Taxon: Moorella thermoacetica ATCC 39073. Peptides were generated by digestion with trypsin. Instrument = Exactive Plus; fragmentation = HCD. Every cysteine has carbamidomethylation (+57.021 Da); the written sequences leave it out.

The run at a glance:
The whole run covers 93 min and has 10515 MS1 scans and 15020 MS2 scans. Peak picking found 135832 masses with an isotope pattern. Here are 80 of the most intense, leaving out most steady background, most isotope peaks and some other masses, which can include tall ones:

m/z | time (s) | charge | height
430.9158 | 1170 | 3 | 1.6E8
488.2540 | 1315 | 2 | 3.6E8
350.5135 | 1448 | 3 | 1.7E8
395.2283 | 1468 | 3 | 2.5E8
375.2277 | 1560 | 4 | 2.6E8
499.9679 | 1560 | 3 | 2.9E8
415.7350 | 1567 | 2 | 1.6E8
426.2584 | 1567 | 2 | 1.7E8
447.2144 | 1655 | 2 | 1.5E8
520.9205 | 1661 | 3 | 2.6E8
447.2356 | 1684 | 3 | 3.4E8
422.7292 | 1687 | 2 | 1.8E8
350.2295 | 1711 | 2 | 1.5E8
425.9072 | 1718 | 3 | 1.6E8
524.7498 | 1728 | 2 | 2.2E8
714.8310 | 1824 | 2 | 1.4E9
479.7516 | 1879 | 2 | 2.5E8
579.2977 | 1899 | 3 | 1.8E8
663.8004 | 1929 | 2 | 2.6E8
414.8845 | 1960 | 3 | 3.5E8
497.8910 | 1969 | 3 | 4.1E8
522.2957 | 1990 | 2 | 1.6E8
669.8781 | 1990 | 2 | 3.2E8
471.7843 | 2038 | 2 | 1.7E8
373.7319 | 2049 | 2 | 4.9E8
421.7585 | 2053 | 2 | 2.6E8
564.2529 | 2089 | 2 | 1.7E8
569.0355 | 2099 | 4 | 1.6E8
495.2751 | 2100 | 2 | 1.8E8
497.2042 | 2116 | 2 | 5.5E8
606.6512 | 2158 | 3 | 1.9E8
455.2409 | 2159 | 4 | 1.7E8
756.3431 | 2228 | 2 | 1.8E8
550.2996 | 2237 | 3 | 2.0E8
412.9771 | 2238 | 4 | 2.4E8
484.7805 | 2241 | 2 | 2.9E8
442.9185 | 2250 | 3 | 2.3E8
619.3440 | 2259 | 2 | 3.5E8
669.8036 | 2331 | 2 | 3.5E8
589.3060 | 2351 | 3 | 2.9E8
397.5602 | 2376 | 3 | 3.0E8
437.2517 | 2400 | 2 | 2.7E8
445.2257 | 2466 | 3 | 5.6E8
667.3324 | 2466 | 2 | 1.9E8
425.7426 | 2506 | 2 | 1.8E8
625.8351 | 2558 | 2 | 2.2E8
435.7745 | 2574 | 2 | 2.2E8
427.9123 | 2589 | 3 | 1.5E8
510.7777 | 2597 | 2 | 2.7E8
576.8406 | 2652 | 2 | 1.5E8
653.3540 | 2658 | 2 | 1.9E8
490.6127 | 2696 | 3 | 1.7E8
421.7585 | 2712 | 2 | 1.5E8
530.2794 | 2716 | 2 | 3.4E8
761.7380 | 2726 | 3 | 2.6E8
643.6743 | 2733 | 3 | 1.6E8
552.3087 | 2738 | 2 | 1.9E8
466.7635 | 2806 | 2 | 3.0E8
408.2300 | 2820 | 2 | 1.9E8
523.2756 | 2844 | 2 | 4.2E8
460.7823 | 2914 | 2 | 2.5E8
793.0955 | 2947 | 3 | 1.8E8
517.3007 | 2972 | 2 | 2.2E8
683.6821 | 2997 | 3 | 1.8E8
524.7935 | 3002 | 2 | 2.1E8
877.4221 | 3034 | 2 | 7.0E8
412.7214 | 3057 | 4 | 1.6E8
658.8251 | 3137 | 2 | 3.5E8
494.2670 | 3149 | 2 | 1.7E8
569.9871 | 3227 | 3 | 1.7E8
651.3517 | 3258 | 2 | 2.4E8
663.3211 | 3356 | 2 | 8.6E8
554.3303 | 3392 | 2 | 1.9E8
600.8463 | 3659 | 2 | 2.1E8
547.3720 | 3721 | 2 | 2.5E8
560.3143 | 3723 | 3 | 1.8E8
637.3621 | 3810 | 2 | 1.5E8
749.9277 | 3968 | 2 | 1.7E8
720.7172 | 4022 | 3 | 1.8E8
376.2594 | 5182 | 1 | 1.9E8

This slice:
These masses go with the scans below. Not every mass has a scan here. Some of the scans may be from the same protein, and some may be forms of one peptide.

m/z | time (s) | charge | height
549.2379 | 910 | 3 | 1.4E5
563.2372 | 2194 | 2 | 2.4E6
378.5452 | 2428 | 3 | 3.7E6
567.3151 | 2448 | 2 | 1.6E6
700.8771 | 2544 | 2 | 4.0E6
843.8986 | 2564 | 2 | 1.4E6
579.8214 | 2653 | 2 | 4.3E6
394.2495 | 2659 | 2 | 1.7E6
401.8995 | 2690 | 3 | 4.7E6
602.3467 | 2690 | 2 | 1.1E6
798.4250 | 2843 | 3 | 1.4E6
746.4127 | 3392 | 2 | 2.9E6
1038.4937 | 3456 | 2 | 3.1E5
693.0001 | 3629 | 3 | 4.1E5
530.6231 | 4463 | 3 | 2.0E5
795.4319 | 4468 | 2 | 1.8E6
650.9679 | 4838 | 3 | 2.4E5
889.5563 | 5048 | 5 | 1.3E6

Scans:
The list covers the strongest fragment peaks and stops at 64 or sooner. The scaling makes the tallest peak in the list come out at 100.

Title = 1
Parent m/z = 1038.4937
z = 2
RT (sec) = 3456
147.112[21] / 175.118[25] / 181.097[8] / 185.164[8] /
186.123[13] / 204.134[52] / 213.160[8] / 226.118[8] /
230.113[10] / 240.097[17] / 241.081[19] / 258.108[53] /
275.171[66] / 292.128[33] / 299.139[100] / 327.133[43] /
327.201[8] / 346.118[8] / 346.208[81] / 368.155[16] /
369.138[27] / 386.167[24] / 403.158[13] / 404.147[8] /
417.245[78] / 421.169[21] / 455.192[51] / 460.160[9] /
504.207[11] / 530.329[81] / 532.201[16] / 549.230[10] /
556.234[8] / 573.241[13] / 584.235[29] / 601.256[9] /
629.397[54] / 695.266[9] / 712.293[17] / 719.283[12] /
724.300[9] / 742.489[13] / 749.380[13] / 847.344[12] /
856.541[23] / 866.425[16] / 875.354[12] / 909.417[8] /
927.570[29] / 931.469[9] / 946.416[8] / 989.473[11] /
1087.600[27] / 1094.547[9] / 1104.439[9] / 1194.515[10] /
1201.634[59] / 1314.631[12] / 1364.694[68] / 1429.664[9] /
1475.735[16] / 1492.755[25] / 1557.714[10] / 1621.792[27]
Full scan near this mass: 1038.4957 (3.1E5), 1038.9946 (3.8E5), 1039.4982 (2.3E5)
Peptide call: YYQEQYNCANIVLAAAGK, very strong, 99%
From: Peptidase M16-like protein (Moth_1059, Q2RJL6)
Fragment ions: 147.112 (y1) | 185.164 (int IV-CO) | 186.123 (y2-H2O) | 204.134 (y2) | 213.160 (int IV) | 230.113 (int QE-CO) | 240.097 (int QE-H2O) | 258.108 (int QE) | 275.171 (y3) | 292.128 (int YQ) | 299.139 (a2) | 327.133 (b2) | 327.201 (int NIV) | 346.118 (int NCA) | 346.208 (y4) | 368.155 (int QEQ-H2O) | 386.167 (int QEQ) | 403.158 (int YQE-H2O) | 417.245 (y5) | 421.169 (int YQE) | 455.192 (b3) | 460.160 (int NCAN) | 530.329 (y6) | 549.230 (int YQEQ) | 584.235 (b4) | 629.397 (y7) | 695.266 (b5-NH3) | 712.293 (b5) | 866.425 (y16-H2O²⁺) | 875.354 (b6) | 1087.600 (y11) | 1201.634 (y12) | 1364.694 (y13) | 1475.735 (y14-NH3) | 1492.755 (y14) | 1621.792 (y15)

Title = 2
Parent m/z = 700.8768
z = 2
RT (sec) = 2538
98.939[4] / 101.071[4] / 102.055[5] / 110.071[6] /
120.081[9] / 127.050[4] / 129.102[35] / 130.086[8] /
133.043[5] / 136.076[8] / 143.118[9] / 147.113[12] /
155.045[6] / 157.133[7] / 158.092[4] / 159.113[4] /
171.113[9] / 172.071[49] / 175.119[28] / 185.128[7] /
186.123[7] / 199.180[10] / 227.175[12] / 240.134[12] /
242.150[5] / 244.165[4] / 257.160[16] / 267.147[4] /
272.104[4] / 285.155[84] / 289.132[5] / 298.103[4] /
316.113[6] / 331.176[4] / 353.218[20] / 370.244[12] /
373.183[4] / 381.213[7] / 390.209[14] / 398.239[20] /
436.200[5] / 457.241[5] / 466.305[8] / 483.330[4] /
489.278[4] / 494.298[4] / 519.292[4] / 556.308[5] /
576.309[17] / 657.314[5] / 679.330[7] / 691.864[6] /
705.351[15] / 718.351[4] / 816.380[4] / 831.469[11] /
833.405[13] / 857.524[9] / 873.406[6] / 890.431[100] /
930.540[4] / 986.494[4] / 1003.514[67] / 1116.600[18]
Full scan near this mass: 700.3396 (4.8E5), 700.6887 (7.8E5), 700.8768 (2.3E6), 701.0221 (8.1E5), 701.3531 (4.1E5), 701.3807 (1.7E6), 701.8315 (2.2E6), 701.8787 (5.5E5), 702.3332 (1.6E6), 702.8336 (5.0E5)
Peptide call: GNLLLGQESVSQR, very strong, 99%
From: Peptidase M16-like protein (Moth_1059, Q2RJL6)
Fragment ions: 101.071 (Q immonium) | 102.055 (E immonium) | 143.118 (int LG-CO) | 155.045 (b2-NH3) | 158.092 (y1-NH3) | 171.113 (int LG) | 172.071 (b2) | 175.119 (y1) | 199.180 (int LL-CO) | 227.175 (int LL) | 257.160 (a3) | 267.147 (b3-H2O) | 285.155 (b3) | 370.244 (a4) | 373.183 (y3-NH3) | 381.213 (b4-NH3) | 390.209 (y3) | 398.239 (b4) | 489.278 (y4) | 494.298 (b5-NH3) | 576.309 (y5) | 705.351 (y6) | 816.380 (y7-NH3) | 833.405 (y7) | 873.406 (y8-NH3) | 890.431 (y8) | 986.494 (y9-NH3) | 1003.514 (y9) | 1116.600 (y10)

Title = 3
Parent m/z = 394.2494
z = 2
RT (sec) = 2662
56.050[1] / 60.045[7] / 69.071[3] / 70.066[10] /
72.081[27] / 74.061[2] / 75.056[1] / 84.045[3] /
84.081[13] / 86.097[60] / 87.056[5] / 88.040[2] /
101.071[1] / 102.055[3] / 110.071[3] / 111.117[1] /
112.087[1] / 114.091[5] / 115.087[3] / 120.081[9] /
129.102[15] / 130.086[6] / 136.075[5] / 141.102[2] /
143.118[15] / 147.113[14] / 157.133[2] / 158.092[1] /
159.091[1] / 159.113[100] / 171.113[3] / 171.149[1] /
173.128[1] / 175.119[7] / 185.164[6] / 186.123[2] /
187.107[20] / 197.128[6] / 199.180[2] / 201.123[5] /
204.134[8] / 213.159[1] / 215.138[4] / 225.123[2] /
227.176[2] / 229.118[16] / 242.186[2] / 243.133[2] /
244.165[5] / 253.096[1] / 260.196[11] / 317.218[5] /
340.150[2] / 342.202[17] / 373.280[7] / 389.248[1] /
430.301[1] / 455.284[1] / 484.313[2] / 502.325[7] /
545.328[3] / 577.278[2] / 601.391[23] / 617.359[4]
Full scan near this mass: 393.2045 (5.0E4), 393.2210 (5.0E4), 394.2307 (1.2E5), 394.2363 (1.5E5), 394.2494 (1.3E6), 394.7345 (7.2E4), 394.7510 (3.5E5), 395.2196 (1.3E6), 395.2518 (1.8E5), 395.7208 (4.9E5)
Peptide call: SVVELLK, very strong, 99%
From: Xanthine phosphoribosyltransferase (xpt, Q2RKK1)
Fragment ions: 60.045 (a1) | 72.081 (V immonium) | 84.045 (E-H2O immonium) | 84.081 (K-NH3 immonium) | 86.097 (L/I immonium) | 102.055 (E immonium) | 129.102 (y1-H2O) | 130.086 (y1-NH3) | 147.113 (y1) | 159.113 (a2) | 187.107 (b2) | 199.180 (int LL-CO) | 201.123 (int VE-CO) | 215.138 (int EL-CO) | 225.123 (int EL-H2O) | 227.176 (int LL) | 229.118 (int VE) | 242.186 (y2-H2O) | 243.133 (int EL) | 260.196 (y2) | 342.202 (int VEL) | 373.280 (y3) | 455.284 (int VELL) | 484.313 (y4-H2O) | 502.325 (y4) | 601.391 (y5)

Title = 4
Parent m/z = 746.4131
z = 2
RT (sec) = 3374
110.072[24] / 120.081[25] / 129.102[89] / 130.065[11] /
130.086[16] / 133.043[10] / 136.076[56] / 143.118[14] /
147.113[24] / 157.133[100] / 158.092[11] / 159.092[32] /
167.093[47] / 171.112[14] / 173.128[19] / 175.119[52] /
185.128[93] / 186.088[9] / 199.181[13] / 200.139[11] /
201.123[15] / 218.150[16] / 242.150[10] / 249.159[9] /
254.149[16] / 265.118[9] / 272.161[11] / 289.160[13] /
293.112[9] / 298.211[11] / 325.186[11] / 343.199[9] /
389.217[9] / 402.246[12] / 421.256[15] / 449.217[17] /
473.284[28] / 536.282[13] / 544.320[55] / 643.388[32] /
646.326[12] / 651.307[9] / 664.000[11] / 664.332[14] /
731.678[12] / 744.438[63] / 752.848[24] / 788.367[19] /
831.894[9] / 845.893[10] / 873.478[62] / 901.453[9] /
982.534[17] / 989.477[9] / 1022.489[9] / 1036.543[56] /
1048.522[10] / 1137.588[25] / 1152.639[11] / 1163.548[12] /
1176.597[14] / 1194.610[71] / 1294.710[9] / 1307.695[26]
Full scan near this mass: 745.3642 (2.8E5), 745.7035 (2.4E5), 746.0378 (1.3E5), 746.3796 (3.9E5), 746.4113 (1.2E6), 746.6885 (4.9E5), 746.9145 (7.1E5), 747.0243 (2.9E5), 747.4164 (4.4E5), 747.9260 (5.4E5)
Peptide call: AILGTYETVAALNR, very strong, 99%
From: Peptidase M16-like protein (Moth_1059, Q2RJL6)
Fragment ions: 136.076 (Y immonium) | 143.118 (int LG-CO) | 157.133 (a2) | 158.092 (y1-NH3) | 171.112 (int LG) | 175.119 (y1) | 185.128 (b2) | 242.150 (int VAA) | 254.149 (int LGT-H2O) | 265.118 (int TY) | 272.161 (int LGT) | 289.160 (y2) | 293.112 (int YE) | 298.211 (b3) | 343.199 (int TVAA) | 402.246 (y3) | 473.284 (y4) | 544.320 (y5) | 643.388 (y6) | 744.438 (y7) | 873.478 (y8) | 1036.543 (y9) | 1137.588 (y10) | 1176.597 (y11-H2O) | 1194.610 (y11) | 1307.695 (y12)
Another precursor seems to contribute: SLKDFLHDDFVR/2 at m/z 746.38, with 201.123 (b2) | 421.256 (y3) | 536.282 (y4) | 651.307 (y5) | 788.367 (y6) | 901.453 (y7) | 1048.522 (y8) | 1163.548 (y9)

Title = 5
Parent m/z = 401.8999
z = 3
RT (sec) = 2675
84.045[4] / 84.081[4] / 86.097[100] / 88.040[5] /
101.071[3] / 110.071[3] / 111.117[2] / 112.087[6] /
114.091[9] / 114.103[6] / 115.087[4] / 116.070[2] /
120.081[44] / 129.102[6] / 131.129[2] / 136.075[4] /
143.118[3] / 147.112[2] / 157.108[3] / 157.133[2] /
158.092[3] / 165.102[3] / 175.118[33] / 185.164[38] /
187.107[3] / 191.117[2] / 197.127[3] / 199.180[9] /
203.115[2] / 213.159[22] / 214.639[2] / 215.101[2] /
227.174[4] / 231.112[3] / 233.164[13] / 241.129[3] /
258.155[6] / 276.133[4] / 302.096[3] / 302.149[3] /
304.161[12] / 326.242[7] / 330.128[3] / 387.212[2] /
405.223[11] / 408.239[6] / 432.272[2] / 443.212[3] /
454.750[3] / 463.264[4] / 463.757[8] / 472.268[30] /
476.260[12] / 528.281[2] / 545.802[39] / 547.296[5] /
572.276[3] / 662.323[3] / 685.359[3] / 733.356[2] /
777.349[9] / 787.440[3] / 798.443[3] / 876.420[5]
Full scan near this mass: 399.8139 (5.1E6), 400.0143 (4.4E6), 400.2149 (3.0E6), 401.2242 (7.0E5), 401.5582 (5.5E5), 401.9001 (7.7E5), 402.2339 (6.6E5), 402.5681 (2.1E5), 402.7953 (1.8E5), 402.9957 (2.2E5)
Peptide call: LFQLIREER, very strong, 99%
From: Peptidase M16-like protein (Moth_1059, Q2RJL6)
Fragment ions: 84.045 (E-H2O immonium) | 86.097 (L/I immonium) | 101.071 (Q immonium) | 112.087 (R-NH3 immonium) | 120.081 (F immonium) | 157.108 (y1-H2O) | 158.092 (y1-NH3) | 175.118 (y1) | 199.180 (int LI-CO) | 227.174 (int LI) | 233.164 (a2) | 276.133 (int FQ) | 304.161 (y2) | 408.239 (y6²⁺) | 463.264 (y7-H2O²⁺) | 463.757 (y7-NH3²⁺) | 472.268 (y7²⁺) | 545.802 (y8²⁺) | 572.276 (y4-NH3) | 685.359 (y5-NH3) | 798.443 (y6-NH3)

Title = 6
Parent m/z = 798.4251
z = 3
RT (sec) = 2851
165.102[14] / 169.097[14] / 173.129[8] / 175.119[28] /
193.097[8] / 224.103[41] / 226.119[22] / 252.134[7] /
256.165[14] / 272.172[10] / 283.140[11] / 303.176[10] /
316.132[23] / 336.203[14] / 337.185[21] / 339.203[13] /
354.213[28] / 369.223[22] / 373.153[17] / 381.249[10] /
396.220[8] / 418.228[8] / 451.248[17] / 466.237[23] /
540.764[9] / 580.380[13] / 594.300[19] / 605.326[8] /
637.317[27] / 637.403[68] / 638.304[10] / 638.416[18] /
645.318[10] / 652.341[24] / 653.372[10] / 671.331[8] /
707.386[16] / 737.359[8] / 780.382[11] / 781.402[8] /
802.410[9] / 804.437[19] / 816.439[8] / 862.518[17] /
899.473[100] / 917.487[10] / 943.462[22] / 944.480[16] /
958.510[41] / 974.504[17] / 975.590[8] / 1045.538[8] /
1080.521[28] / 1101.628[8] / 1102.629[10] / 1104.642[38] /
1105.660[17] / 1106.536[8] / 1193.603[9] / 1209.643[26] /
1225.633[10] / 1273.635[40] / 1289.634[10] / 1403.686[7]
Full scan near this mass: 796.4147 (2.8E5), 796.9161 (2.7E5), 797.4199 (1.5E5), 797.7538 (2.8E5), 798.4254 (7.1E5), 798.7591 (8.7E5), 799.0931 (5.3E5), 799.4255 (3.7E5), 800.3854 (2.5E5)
Peptide call: not identified

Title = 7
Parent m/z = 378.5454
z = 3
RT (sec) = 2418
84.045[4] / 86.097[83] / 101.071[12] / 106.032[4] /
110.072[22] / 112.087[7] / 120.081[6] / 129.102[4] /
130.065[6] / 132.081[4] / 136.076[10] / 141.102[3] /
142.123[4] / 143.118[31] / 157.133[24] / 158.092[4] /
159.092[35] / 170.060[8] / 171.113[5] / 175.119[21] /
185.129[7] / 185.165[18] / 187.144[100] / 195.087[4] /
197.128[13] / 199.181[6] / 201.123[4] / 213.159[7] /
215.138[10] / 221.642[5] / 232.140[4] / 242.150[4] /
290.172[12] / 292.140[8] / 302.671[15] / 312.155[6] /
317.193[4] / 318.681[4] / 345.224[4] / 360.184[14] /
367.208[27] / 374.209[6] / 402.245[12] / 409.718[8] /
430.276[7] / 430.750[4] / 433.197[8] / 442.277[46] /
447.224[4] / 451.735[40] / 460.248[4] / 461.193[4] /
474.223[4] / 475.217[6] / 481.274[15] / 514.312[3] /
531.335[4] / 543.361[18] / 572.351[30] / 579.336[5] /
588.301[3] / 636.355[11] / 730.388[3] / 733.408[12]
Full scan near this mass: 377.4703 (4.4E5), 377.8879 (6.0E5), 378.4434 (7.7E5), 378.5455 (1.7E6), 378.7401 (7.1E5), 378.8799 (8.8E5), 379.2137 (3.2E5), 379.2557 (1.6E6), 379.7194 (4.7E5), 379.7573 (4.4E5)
Peptide call: TIWPGHPLGR, very strong, 99%
From: Peptidase M16-like protein (Moth_1059, Q2RJL6)
Fragment ions: 86.097 (L/I immonium) | 110.072 (H immonium) | 112.087 (R-NH3 immonium) | 143.118 (int LG-CO) | 158.092 (y1-NH3) | 159.092 (W immonium) | 171.113 (int LG) | 175.119 (y1) | 187.144 (a2) | 195.087 (int GH) | 197.128 (b2-H2O) | 215.138 (b2) | 221.642 (y4²⁺) | 232.140 (y2) | 290.172 (y5²⁺) | 292.140 (int PGH) | 318.681 (y6²⁺) | 345.224 (y3) | 367.208 (y7²⁺) | 442.277 (y4) | 451.735 (y8-NH3²⁺) | 460.248 (y8²⁺) | 579.336 (y5) | 636.355 (y6) | 733.408 (y7)

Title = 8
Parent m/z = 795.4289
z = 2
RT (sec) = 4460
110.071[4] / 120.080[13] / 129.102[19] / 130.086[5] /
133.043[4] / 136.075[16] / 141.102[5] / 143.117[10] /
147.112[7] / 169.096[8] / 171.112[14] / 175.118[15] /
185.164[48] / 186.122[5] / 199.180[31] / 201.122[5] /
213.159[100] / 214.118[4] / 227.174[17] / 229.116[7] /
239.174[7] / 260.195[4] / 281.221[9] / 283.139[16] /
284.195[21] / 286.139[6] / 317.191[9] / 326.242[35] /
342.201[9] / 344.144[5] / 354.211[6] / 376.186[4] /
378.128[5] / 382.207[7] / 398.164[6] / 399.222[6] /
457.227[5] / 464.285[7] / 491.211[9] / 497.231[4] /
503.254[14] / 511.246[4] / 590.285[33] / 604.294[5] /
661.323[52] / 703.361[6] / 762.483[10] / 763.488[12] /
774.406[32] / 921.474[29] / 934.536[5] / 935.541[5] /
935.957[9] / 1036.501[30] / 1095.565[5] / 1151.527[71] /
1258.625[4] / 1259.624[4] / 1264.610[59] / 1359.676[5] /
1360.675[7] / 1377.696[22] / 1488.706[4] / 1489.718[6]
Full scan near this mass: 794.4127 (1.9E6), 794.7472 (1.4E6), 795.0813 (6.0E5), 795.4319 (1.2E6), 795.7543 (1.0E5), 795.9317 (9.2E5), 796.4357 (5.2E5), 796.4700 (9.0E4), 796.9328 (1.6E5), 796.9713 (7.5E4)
Peptide call: VLIIDDFLASGEAAR, very strong, 99%
From: Xanthine phosphoribosyltransferase (xpt, Q2RKK1)
Fragment ions: 120.080 (F immonium) | 175.118 (y1) | 185.164 (a2) | 199.180 (int LI-CO) | 201.122 (int ID-CO) | 213.159 (b2) | 227.174 (int LI) | 229.116 (int ID) | 317.191 (y3) | 326.242 (b3) | 342.201 (int IID) | 344.144 (int IDD) | 376.186 (int DFL) | 378.128 (int DDF) | 457.227 (int IIDD) | 491.211 (int IDDF) | 503.254 (y5) | 590.285 (y6) | 661.323 (y7) | 774.406 (y8) | 921.474 (y9) | 1036.501 (y10) | 1151.527 (y11) | 1264.610 (y12) | 1359.676 (y13-H2O) | 1360.675 (y13-NH3) | 1377.696 (y13)
Another precursor seems to contribute: LGLLDPANVETYCGDGLKGFLK/3 at m/z 794.08, with 147.112 (y1) | 171.112 (b2) | 260.195 (y2) | 284.195 (b3) | 464.285 (y4) | 762.483 (y7) | 934.536 (y9)

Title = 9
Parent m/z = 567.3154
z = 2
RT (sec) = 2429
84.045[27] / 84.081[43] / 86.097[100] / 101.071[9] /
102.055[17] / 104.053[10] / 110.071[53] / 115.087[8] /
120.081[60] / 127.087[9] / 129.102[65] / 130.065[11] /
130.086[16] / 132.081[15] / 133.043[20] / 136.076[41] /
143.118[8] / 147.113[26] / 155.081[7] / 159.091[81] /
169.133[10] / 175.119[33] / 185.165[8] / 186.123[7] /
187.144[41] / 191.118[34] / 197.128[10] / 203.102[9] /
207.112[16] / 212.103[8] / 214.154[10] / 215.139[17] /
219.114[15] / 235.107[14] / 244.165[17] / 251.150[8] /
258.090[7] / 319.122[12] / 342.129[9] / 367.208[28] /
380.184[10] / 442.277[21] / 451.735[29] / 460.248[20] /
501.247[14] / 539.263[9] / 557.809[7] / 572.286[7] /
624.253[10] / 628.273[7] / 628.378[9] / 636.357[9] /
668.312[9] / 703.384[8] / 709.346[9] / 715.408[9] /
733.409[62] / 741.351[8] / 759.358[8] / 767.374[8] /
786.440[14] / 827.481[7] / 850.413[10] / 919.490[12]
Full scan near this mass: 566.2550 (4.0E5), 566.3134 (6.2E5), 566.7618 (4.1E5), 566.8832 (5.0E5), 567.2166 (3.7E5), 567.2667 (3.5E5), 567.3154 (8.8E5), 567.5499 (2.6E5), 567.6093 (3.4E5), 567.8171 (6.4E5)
The same neutral mass as scan 7, in a different charge state and at about the same time. Recurring here: scan 7's b2, y1, y4, y6, y7, y7²⁺ and y8²⁺.
Peptide call: TIWPGHPLGR, very strong, 99%
From: Peptidase M16-like protein (Moth_1059, Q2RJL6)
Fragment ions: 86.097 (L/I immonium) | 110.071 (H immonium) | 127.087 (int PG-CO) | 155.081 (int PG) | 159.091 (W immonium) | 175.119 (y1) | 187.144 (a2) | 197.128 (b2-H2O) | 215.139 (b2) | 367.208 (y7²⁺) | 442.277 (y4) | 451.735 (y8-NH3²⁺) | 460.248 (y8²⁺) | 636.357 (y6) | 733.409 (y7) | 919.490 (y8)

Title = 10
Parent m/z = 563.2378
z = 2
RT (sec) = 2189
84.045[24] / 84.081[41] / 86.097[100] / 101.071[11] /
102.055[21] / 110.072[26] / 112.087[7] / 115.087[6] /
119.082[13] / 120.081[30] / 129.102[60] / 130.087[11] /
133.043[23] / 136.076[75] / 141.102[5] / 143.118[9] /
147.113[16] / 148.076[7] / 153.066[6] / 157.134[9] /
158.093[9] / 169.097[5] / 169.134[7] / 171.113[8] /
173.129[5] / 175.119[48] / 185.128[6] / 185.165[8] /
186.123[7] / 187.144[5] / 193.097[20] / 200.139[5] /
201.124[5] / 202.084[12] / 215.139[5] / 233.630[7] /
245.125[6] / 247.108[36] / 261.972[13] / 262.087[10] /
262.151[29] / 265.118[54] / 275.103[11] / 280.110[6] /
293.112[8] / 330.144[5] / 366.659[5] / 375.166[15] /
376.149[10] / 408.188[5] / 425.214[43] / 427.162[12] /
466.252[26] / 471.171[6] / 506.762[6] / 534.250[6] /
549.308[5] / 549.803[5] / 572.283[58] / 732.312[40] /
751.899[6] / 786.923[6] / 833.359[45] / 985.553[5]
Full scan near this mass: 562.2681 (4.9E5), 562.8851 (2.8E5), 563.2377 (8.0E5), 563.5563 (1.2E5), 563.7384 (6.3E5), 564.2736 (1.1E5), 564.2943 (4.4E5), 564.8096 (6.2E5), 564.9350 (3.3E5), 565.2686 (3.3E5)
Peptide call: EYTCFYSR, very strong, 99%
From: Peptidase M16-like protein (Moth_1059, Q2RJL6)
Fragment ions: 84.045 (E-H2O immonium) | 102.055 (a1) | 112.087 (R-NH3 immonium) | 120.081 (F immonium) | 133.043 (C(cam) immonium) | 136.076 (Y immonium) | 158.093 (y1-NH3) | 175.119 (y1) | 245.125 (y2-NH3) | 262.087 (int TC) | 262.151 (y2) | 265.118 (a2) | 275.103 (b2-H2O) | 293.112 (b2) | 366.659 (y5²⁺) | 376.149 (b3-H2O) | 408.188 (y3-NH3) | 425.214 (y3) | 471.171 (int CFY) | 572.283 (y4) | 732.312 (y5) | 833.359 (y6)

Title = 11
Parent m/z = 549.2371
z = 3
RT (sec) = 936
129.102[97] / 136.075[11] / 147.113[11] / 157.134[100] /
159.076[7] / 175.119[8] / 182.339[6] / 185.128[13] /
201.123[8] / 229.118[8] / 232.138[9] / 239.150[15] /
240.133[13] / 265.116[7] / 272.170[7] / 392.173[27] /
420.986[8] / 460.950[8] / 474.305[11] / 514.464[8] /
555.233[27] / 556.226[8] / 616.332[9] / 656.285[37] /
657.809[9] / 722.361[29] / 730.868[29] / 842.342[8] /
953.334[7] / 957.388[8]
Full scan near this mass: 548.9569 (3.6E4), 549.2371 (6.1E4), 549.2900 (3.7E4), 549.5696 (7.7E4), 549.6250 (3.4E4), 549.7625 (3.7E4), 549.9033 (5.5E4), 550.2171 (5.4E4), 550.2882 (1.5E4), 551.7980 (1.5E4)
Peptide call: KQPSTM[+15.9949]DGETYCGR, very strong, 99%
From: Xanthine phosphoribosyltransferase (xpt, Q2RKK1)
Fragment ions: 136.075 (Y immonium) | 175.119 (y1) | 232.138 (y2) | 239.150 (b2-H2O) | 240.133 (b2-NH3) | 392.173 (y3) | 555.233 (y4) | 656.285 (y5) | 842.342 (y7) | 957.388 (y8)

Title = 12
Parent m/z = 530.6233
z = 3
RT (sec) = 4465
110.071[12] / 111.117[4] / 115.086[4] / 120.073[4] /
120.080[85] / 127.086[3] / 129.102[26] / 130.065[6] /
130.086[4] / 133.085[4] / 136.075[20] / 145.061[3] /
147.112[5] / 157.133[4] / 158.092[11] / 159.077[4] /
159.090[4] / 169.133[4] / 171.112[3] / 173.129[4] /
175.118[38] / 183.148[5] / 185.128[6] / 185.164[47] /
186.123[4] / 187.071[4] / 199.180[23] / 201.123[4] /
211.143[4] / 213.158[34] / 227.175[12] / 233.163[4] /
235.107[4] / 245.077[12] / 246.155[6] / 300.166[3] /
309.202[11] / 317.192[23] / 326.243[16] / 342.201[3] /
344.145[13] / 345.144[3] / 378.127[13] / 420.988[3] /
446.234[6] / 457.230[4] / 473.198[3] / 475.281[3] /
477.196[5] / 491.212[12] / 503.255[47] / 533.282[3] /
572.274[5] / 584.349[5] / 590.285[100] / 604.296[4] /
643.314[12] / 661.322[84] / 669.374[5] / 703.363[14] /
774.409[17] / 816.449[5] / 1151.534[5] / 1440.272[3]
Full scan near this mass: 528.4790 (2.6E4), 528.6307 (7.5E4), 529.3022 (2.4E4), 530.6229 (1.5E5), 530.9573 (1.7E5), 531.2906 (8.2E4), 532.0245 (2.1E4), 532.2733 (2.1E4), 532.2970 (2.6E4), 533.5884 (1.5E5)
Same neutral mass as scan 8, in a different charge state and at about the same time. The peaks in common include scan 8's b3, y1, y3, y5, y6, y7, y8 and y11.
Peptide call: VLIIDDFLASGEAAR, very strong, 99%
From: Xanthine phosphoribosyltransferase (xpt, Q2RKK1)
Fragment ions: 120.080 (F immonium) | 145.061 (int SG) | 157.133 (int LA-CO) | 158.092 (y1-NH3) | 159.077 (int AS) | 175.118 (y1) | 185.128 (int LA) | 185.164 (a2) | 187.071 (int GE) | 199.180 (int LI-CO) | 213.158 (b2) | 227.175 (int LI) | 246.155 (y2) | 300.166 (y3-NH3) | 317.192 (y3) | 326.243 (b3) | 342.201 (int IID) | 344.145 (int IDD) | 378.127 (int DDF) | 446.234 (y4) | 457.230 (int IIDD) | 491.212 (int IDDF) | 503.255 (y5) | 572.274 (y6-H2O) | 590.285 (y6) | 643.314 (y7-H2O) | 661.322 (y7) | 669.374 (b6) | 774.409 (y8) | 816.449 (b7) | 1151.534 (y11)

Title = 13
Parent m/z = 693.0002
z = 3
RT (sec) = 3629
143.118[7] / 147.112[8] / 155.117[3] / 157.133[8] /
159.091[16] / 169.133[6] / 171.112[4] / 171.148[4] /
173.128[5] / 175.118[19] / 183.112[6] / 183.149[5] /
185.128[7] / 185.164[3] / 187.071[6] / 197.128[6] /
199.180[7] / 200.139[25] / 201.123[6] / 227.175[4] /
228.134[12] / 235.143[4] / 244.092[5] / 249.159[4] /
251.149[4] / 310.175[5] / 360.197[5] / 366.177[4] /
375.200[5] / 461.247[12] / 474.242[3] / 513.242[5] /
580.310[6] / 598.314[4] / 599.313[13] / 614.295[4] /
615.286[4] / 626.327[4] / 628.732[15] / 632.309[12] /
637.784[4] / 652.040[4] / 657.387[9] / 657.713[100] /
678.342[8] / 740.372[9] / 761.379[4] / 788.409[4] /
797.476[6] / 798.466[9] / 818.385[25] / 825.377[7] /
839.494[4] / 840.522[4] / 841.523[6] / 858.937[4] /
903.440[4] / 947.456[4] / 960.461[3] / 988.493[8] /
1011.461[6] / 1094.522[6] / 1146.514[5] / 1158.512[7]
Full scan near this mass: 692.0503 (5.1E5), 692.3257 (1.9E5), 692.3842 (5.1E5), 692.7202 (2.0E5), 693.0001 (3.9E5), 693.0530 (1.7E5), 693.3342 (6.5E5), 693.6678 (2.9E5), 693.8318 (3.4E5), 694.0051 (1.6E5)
Peptide call: no reliable match

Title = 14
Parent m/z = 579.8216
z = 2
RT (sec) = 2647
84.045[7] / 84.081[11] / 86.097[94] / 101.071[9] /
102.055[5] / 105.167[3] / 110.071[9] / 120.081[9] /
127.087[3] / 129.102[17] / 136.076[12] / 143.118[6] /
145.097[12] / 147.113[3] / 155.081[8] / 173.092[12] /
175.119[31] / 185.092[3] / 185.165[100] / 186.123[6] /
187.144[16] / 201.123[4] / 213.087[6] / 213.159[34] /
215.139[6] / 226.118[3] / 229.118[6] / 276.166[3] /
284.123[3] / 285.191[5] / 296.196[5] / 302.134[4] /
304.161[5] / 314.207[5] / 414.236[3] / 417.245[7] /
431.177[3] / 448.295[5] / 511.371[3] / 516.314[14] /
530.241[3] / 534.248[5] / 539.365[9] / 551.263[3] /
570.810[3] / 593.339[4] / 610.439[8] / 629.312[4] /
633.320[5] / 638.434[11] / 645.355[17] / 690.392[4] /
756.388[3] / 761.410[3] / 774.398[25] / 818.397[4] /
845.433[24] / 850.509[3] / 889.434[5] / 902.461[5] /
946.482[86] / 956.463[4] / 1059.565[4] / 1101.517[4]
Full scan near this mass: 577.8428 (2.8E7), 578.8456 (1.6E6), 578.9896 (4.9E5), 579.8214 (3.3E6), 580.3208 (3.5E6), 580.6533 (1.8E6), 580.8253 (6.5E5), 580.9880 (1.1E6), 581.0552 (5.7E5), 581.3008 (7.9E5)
Peptide call: VITAEEVIER, very strong, 99%
From: Peptidase M16-like protein (Moth_1059, Q2RJL6)
Fragment ions: 84.045 (E-H2O immonium) | 86.097 (L/I immonium) | 102.055 (E immonium) | 145.097 (int TA-CO) | 155.081 (int TA-H2O) | 173.092 (int TA) | 175.119 (y1) | 185.165 (a2) | 187.144 (int IT-CO) | 201.123 (int EV-CO) | 213.159 (b2) | 215.139 (int IT) | 229.118 (int EV) | 284.123 (int TAE-H2O) | 296.196 (b3-H2O) | 302.134 (int TAE) | 304.161 (y2) | 314.207 (b3) | 417.245 (y3) | 431.177 (int TAEE) | 516.314 (y4) | 570.810 (parent-H2O²⁺) | 645.355 (y5) | 756.388 (y6-H2O) | 774.398 (y6) | 845.433 (y7) | 946.482 (y8) | 1059.565 (y9)

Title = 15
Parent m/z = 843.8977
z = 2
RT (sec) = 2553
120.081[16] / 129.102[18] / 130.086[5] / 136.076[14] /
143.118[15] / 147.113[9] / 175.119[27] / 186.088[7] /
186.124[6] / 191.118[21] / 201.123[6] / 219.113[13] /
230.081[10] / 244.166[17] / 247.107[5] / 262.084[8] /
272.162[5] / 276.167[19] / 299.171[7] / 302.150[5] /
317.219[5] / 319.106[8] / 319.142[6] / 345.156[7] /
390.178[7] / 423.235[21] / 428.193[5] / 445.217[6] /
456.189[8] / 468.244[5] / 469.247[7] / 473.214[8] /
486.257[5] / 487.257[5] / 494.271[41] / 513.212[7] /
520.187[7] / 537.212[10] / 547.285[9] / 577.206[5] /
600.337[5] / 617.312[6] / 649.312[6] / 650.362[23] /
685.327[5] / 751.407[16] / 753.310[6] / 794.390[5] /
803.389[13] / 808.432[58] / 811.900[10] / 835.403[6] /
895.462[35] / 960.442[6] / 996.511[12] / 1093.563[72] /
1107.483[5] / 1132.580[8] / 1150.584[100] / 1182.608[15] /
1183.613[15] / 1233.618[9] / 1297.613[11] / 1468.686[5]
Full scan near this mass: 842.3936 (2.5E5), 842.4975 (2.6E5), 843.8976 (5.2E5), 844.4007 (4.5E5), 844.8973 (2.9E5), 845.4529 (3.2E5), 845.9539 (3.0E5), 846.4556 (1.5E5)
Peptide call: unknown

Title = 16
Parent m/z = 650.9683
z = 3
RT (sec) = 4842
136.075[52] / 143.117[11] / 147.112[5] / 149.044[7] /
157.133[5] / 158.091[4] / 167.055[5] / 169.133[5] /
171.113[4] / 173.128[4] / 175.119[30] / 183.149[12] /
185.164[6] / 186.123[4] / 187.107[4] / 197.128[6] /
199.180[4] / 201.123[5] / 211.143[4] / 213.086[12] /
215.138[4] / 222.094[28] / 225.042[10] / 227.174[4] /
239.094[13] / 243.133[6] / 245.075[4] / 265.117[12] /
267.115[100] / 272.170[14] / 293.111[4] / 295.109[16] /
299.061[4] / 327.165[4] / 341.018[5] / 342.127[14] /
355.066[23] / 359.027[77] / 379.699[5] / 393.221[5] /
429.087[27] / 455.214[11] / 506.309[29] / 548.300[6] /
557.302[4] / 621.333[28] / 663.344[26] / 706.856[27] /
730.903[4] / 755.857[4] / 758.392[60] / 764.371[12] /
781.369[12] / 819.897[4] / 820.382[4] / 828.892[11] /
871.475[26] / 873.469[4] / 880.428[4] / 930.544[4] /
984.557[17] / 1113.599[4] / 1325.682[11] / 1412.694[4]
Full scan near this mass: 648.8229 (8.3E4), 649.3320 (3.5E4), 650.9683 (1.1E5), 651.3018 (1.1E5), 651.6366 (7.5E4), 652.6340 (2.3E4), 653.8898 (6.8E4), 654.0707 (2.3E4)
Peptide call: MYEDSPDELIHDLFAR, very strong, 99%
From: Peptidase M16-like protein (Moth_1059, Q2RJL6)
Fragment ions: 136.075 (Y immonium) | 158.091 (y1-NH3) | 175.119 (y1) | 199.180 (int LI-CO) | 213.086 (int PD) | 215.138 (int EL-CO) | 227.174 (int LI) | 243.133 (int EL) | 245.075 (int ED) | 265.117 (int YE-CO) | 267.115 (a2) | 293.111 (int YE) | 295.109 (b2) | 342.127 (int PDE) | 379.699 (y6²⁺) | 393.221 (y3) | 455.214 (int PDEL) | 506.309 (y4) | 548.300 (y9-H2O²⁺) | 557.302 (y9²⁺) | 621.333 (y5) | 663.344 (y11²⁺) | 706.856 (y12²⁺) | 755.857 (y13-NH3²⁺) | 758.392 (y6) | 764.371 (y13²⁺) | 819.897 (y14-H2O²⁺) | 820.382 (y14-NH3²⁺) | 828.892 (y14²⁺) | 871.475 (y7) | 984.557 (y8) | 1113.599 (y9) | 1325.682 (y11) | 1412.694 (y12)

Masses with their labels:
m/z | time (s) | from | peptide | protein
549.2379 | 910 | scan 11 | KQPSTM[+15.9949]DGETYCGR | xpt
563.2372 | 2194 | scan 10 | EYTCFYSR | Peptidase M16-like protein (Q2RJL6)
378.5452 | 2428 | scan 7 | TIWPGHPLGR | Peptidase M16-like protein (Q2RJL6)
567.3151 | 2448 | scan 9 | TIWPGHPLGR | Peptidase M16-like protein (Q2RJL6)
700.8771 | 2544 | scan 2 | GNLLLGQESVSQR | Peptidase M16-like protein (Q2RJL6)
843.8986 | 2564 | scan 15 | unassigned | -
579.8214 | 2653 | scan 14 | VITAEEVIER | Peptidase M16-like protein (Q2RJL6)
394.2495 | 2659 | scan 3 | SVVELLK | xpt
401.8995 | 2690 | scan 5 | LFQLIREER | Peptidase M16-like protein (Q2RJL6)
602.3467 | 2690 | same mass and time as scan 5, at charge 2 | LFQLIREER | Peptidase M16-like protein (Q2RJL6)
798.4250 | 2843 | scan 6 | unassigned | -
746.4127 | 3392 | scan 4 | AILGTYETVAALNR | Peptidase M16-like protein (Q2RJL6)
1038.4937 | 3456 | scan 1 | YYQEQYNCANIVLAAAGK | Peptidase M16-like protein (Q2RJL6)
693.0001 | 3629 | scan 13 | unassigned | -
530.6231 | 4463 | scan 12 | VLIIDDFLASGEAAR | xpt
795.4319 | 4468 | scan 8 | VLIIDDFLASGEAAR | xpt
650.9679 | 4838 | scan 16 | MYEDSPDELIHDLFAR | Peptidase M16-like protein (Q2RJL6)
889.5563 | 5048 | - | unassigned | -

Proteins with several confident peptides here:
- Scans 1, 2, 4, 5, 7, 9, 10, 14 and 16: 8 peptides of Peptidase M16-like protein (Moth_1059, Q2RJL6). These scans cover residues 82-89, 129-168, 174-191, 270-278, 341-353 and 367-376 of its 421 residues.
- Scans 3, 8, 11 and 12: 3 peptides of Xanthine phosphoribosyltransferase (xpt, Q2RKK1). These scans cover residues 5-11, 88-101 and 126-140 of its 196 residues.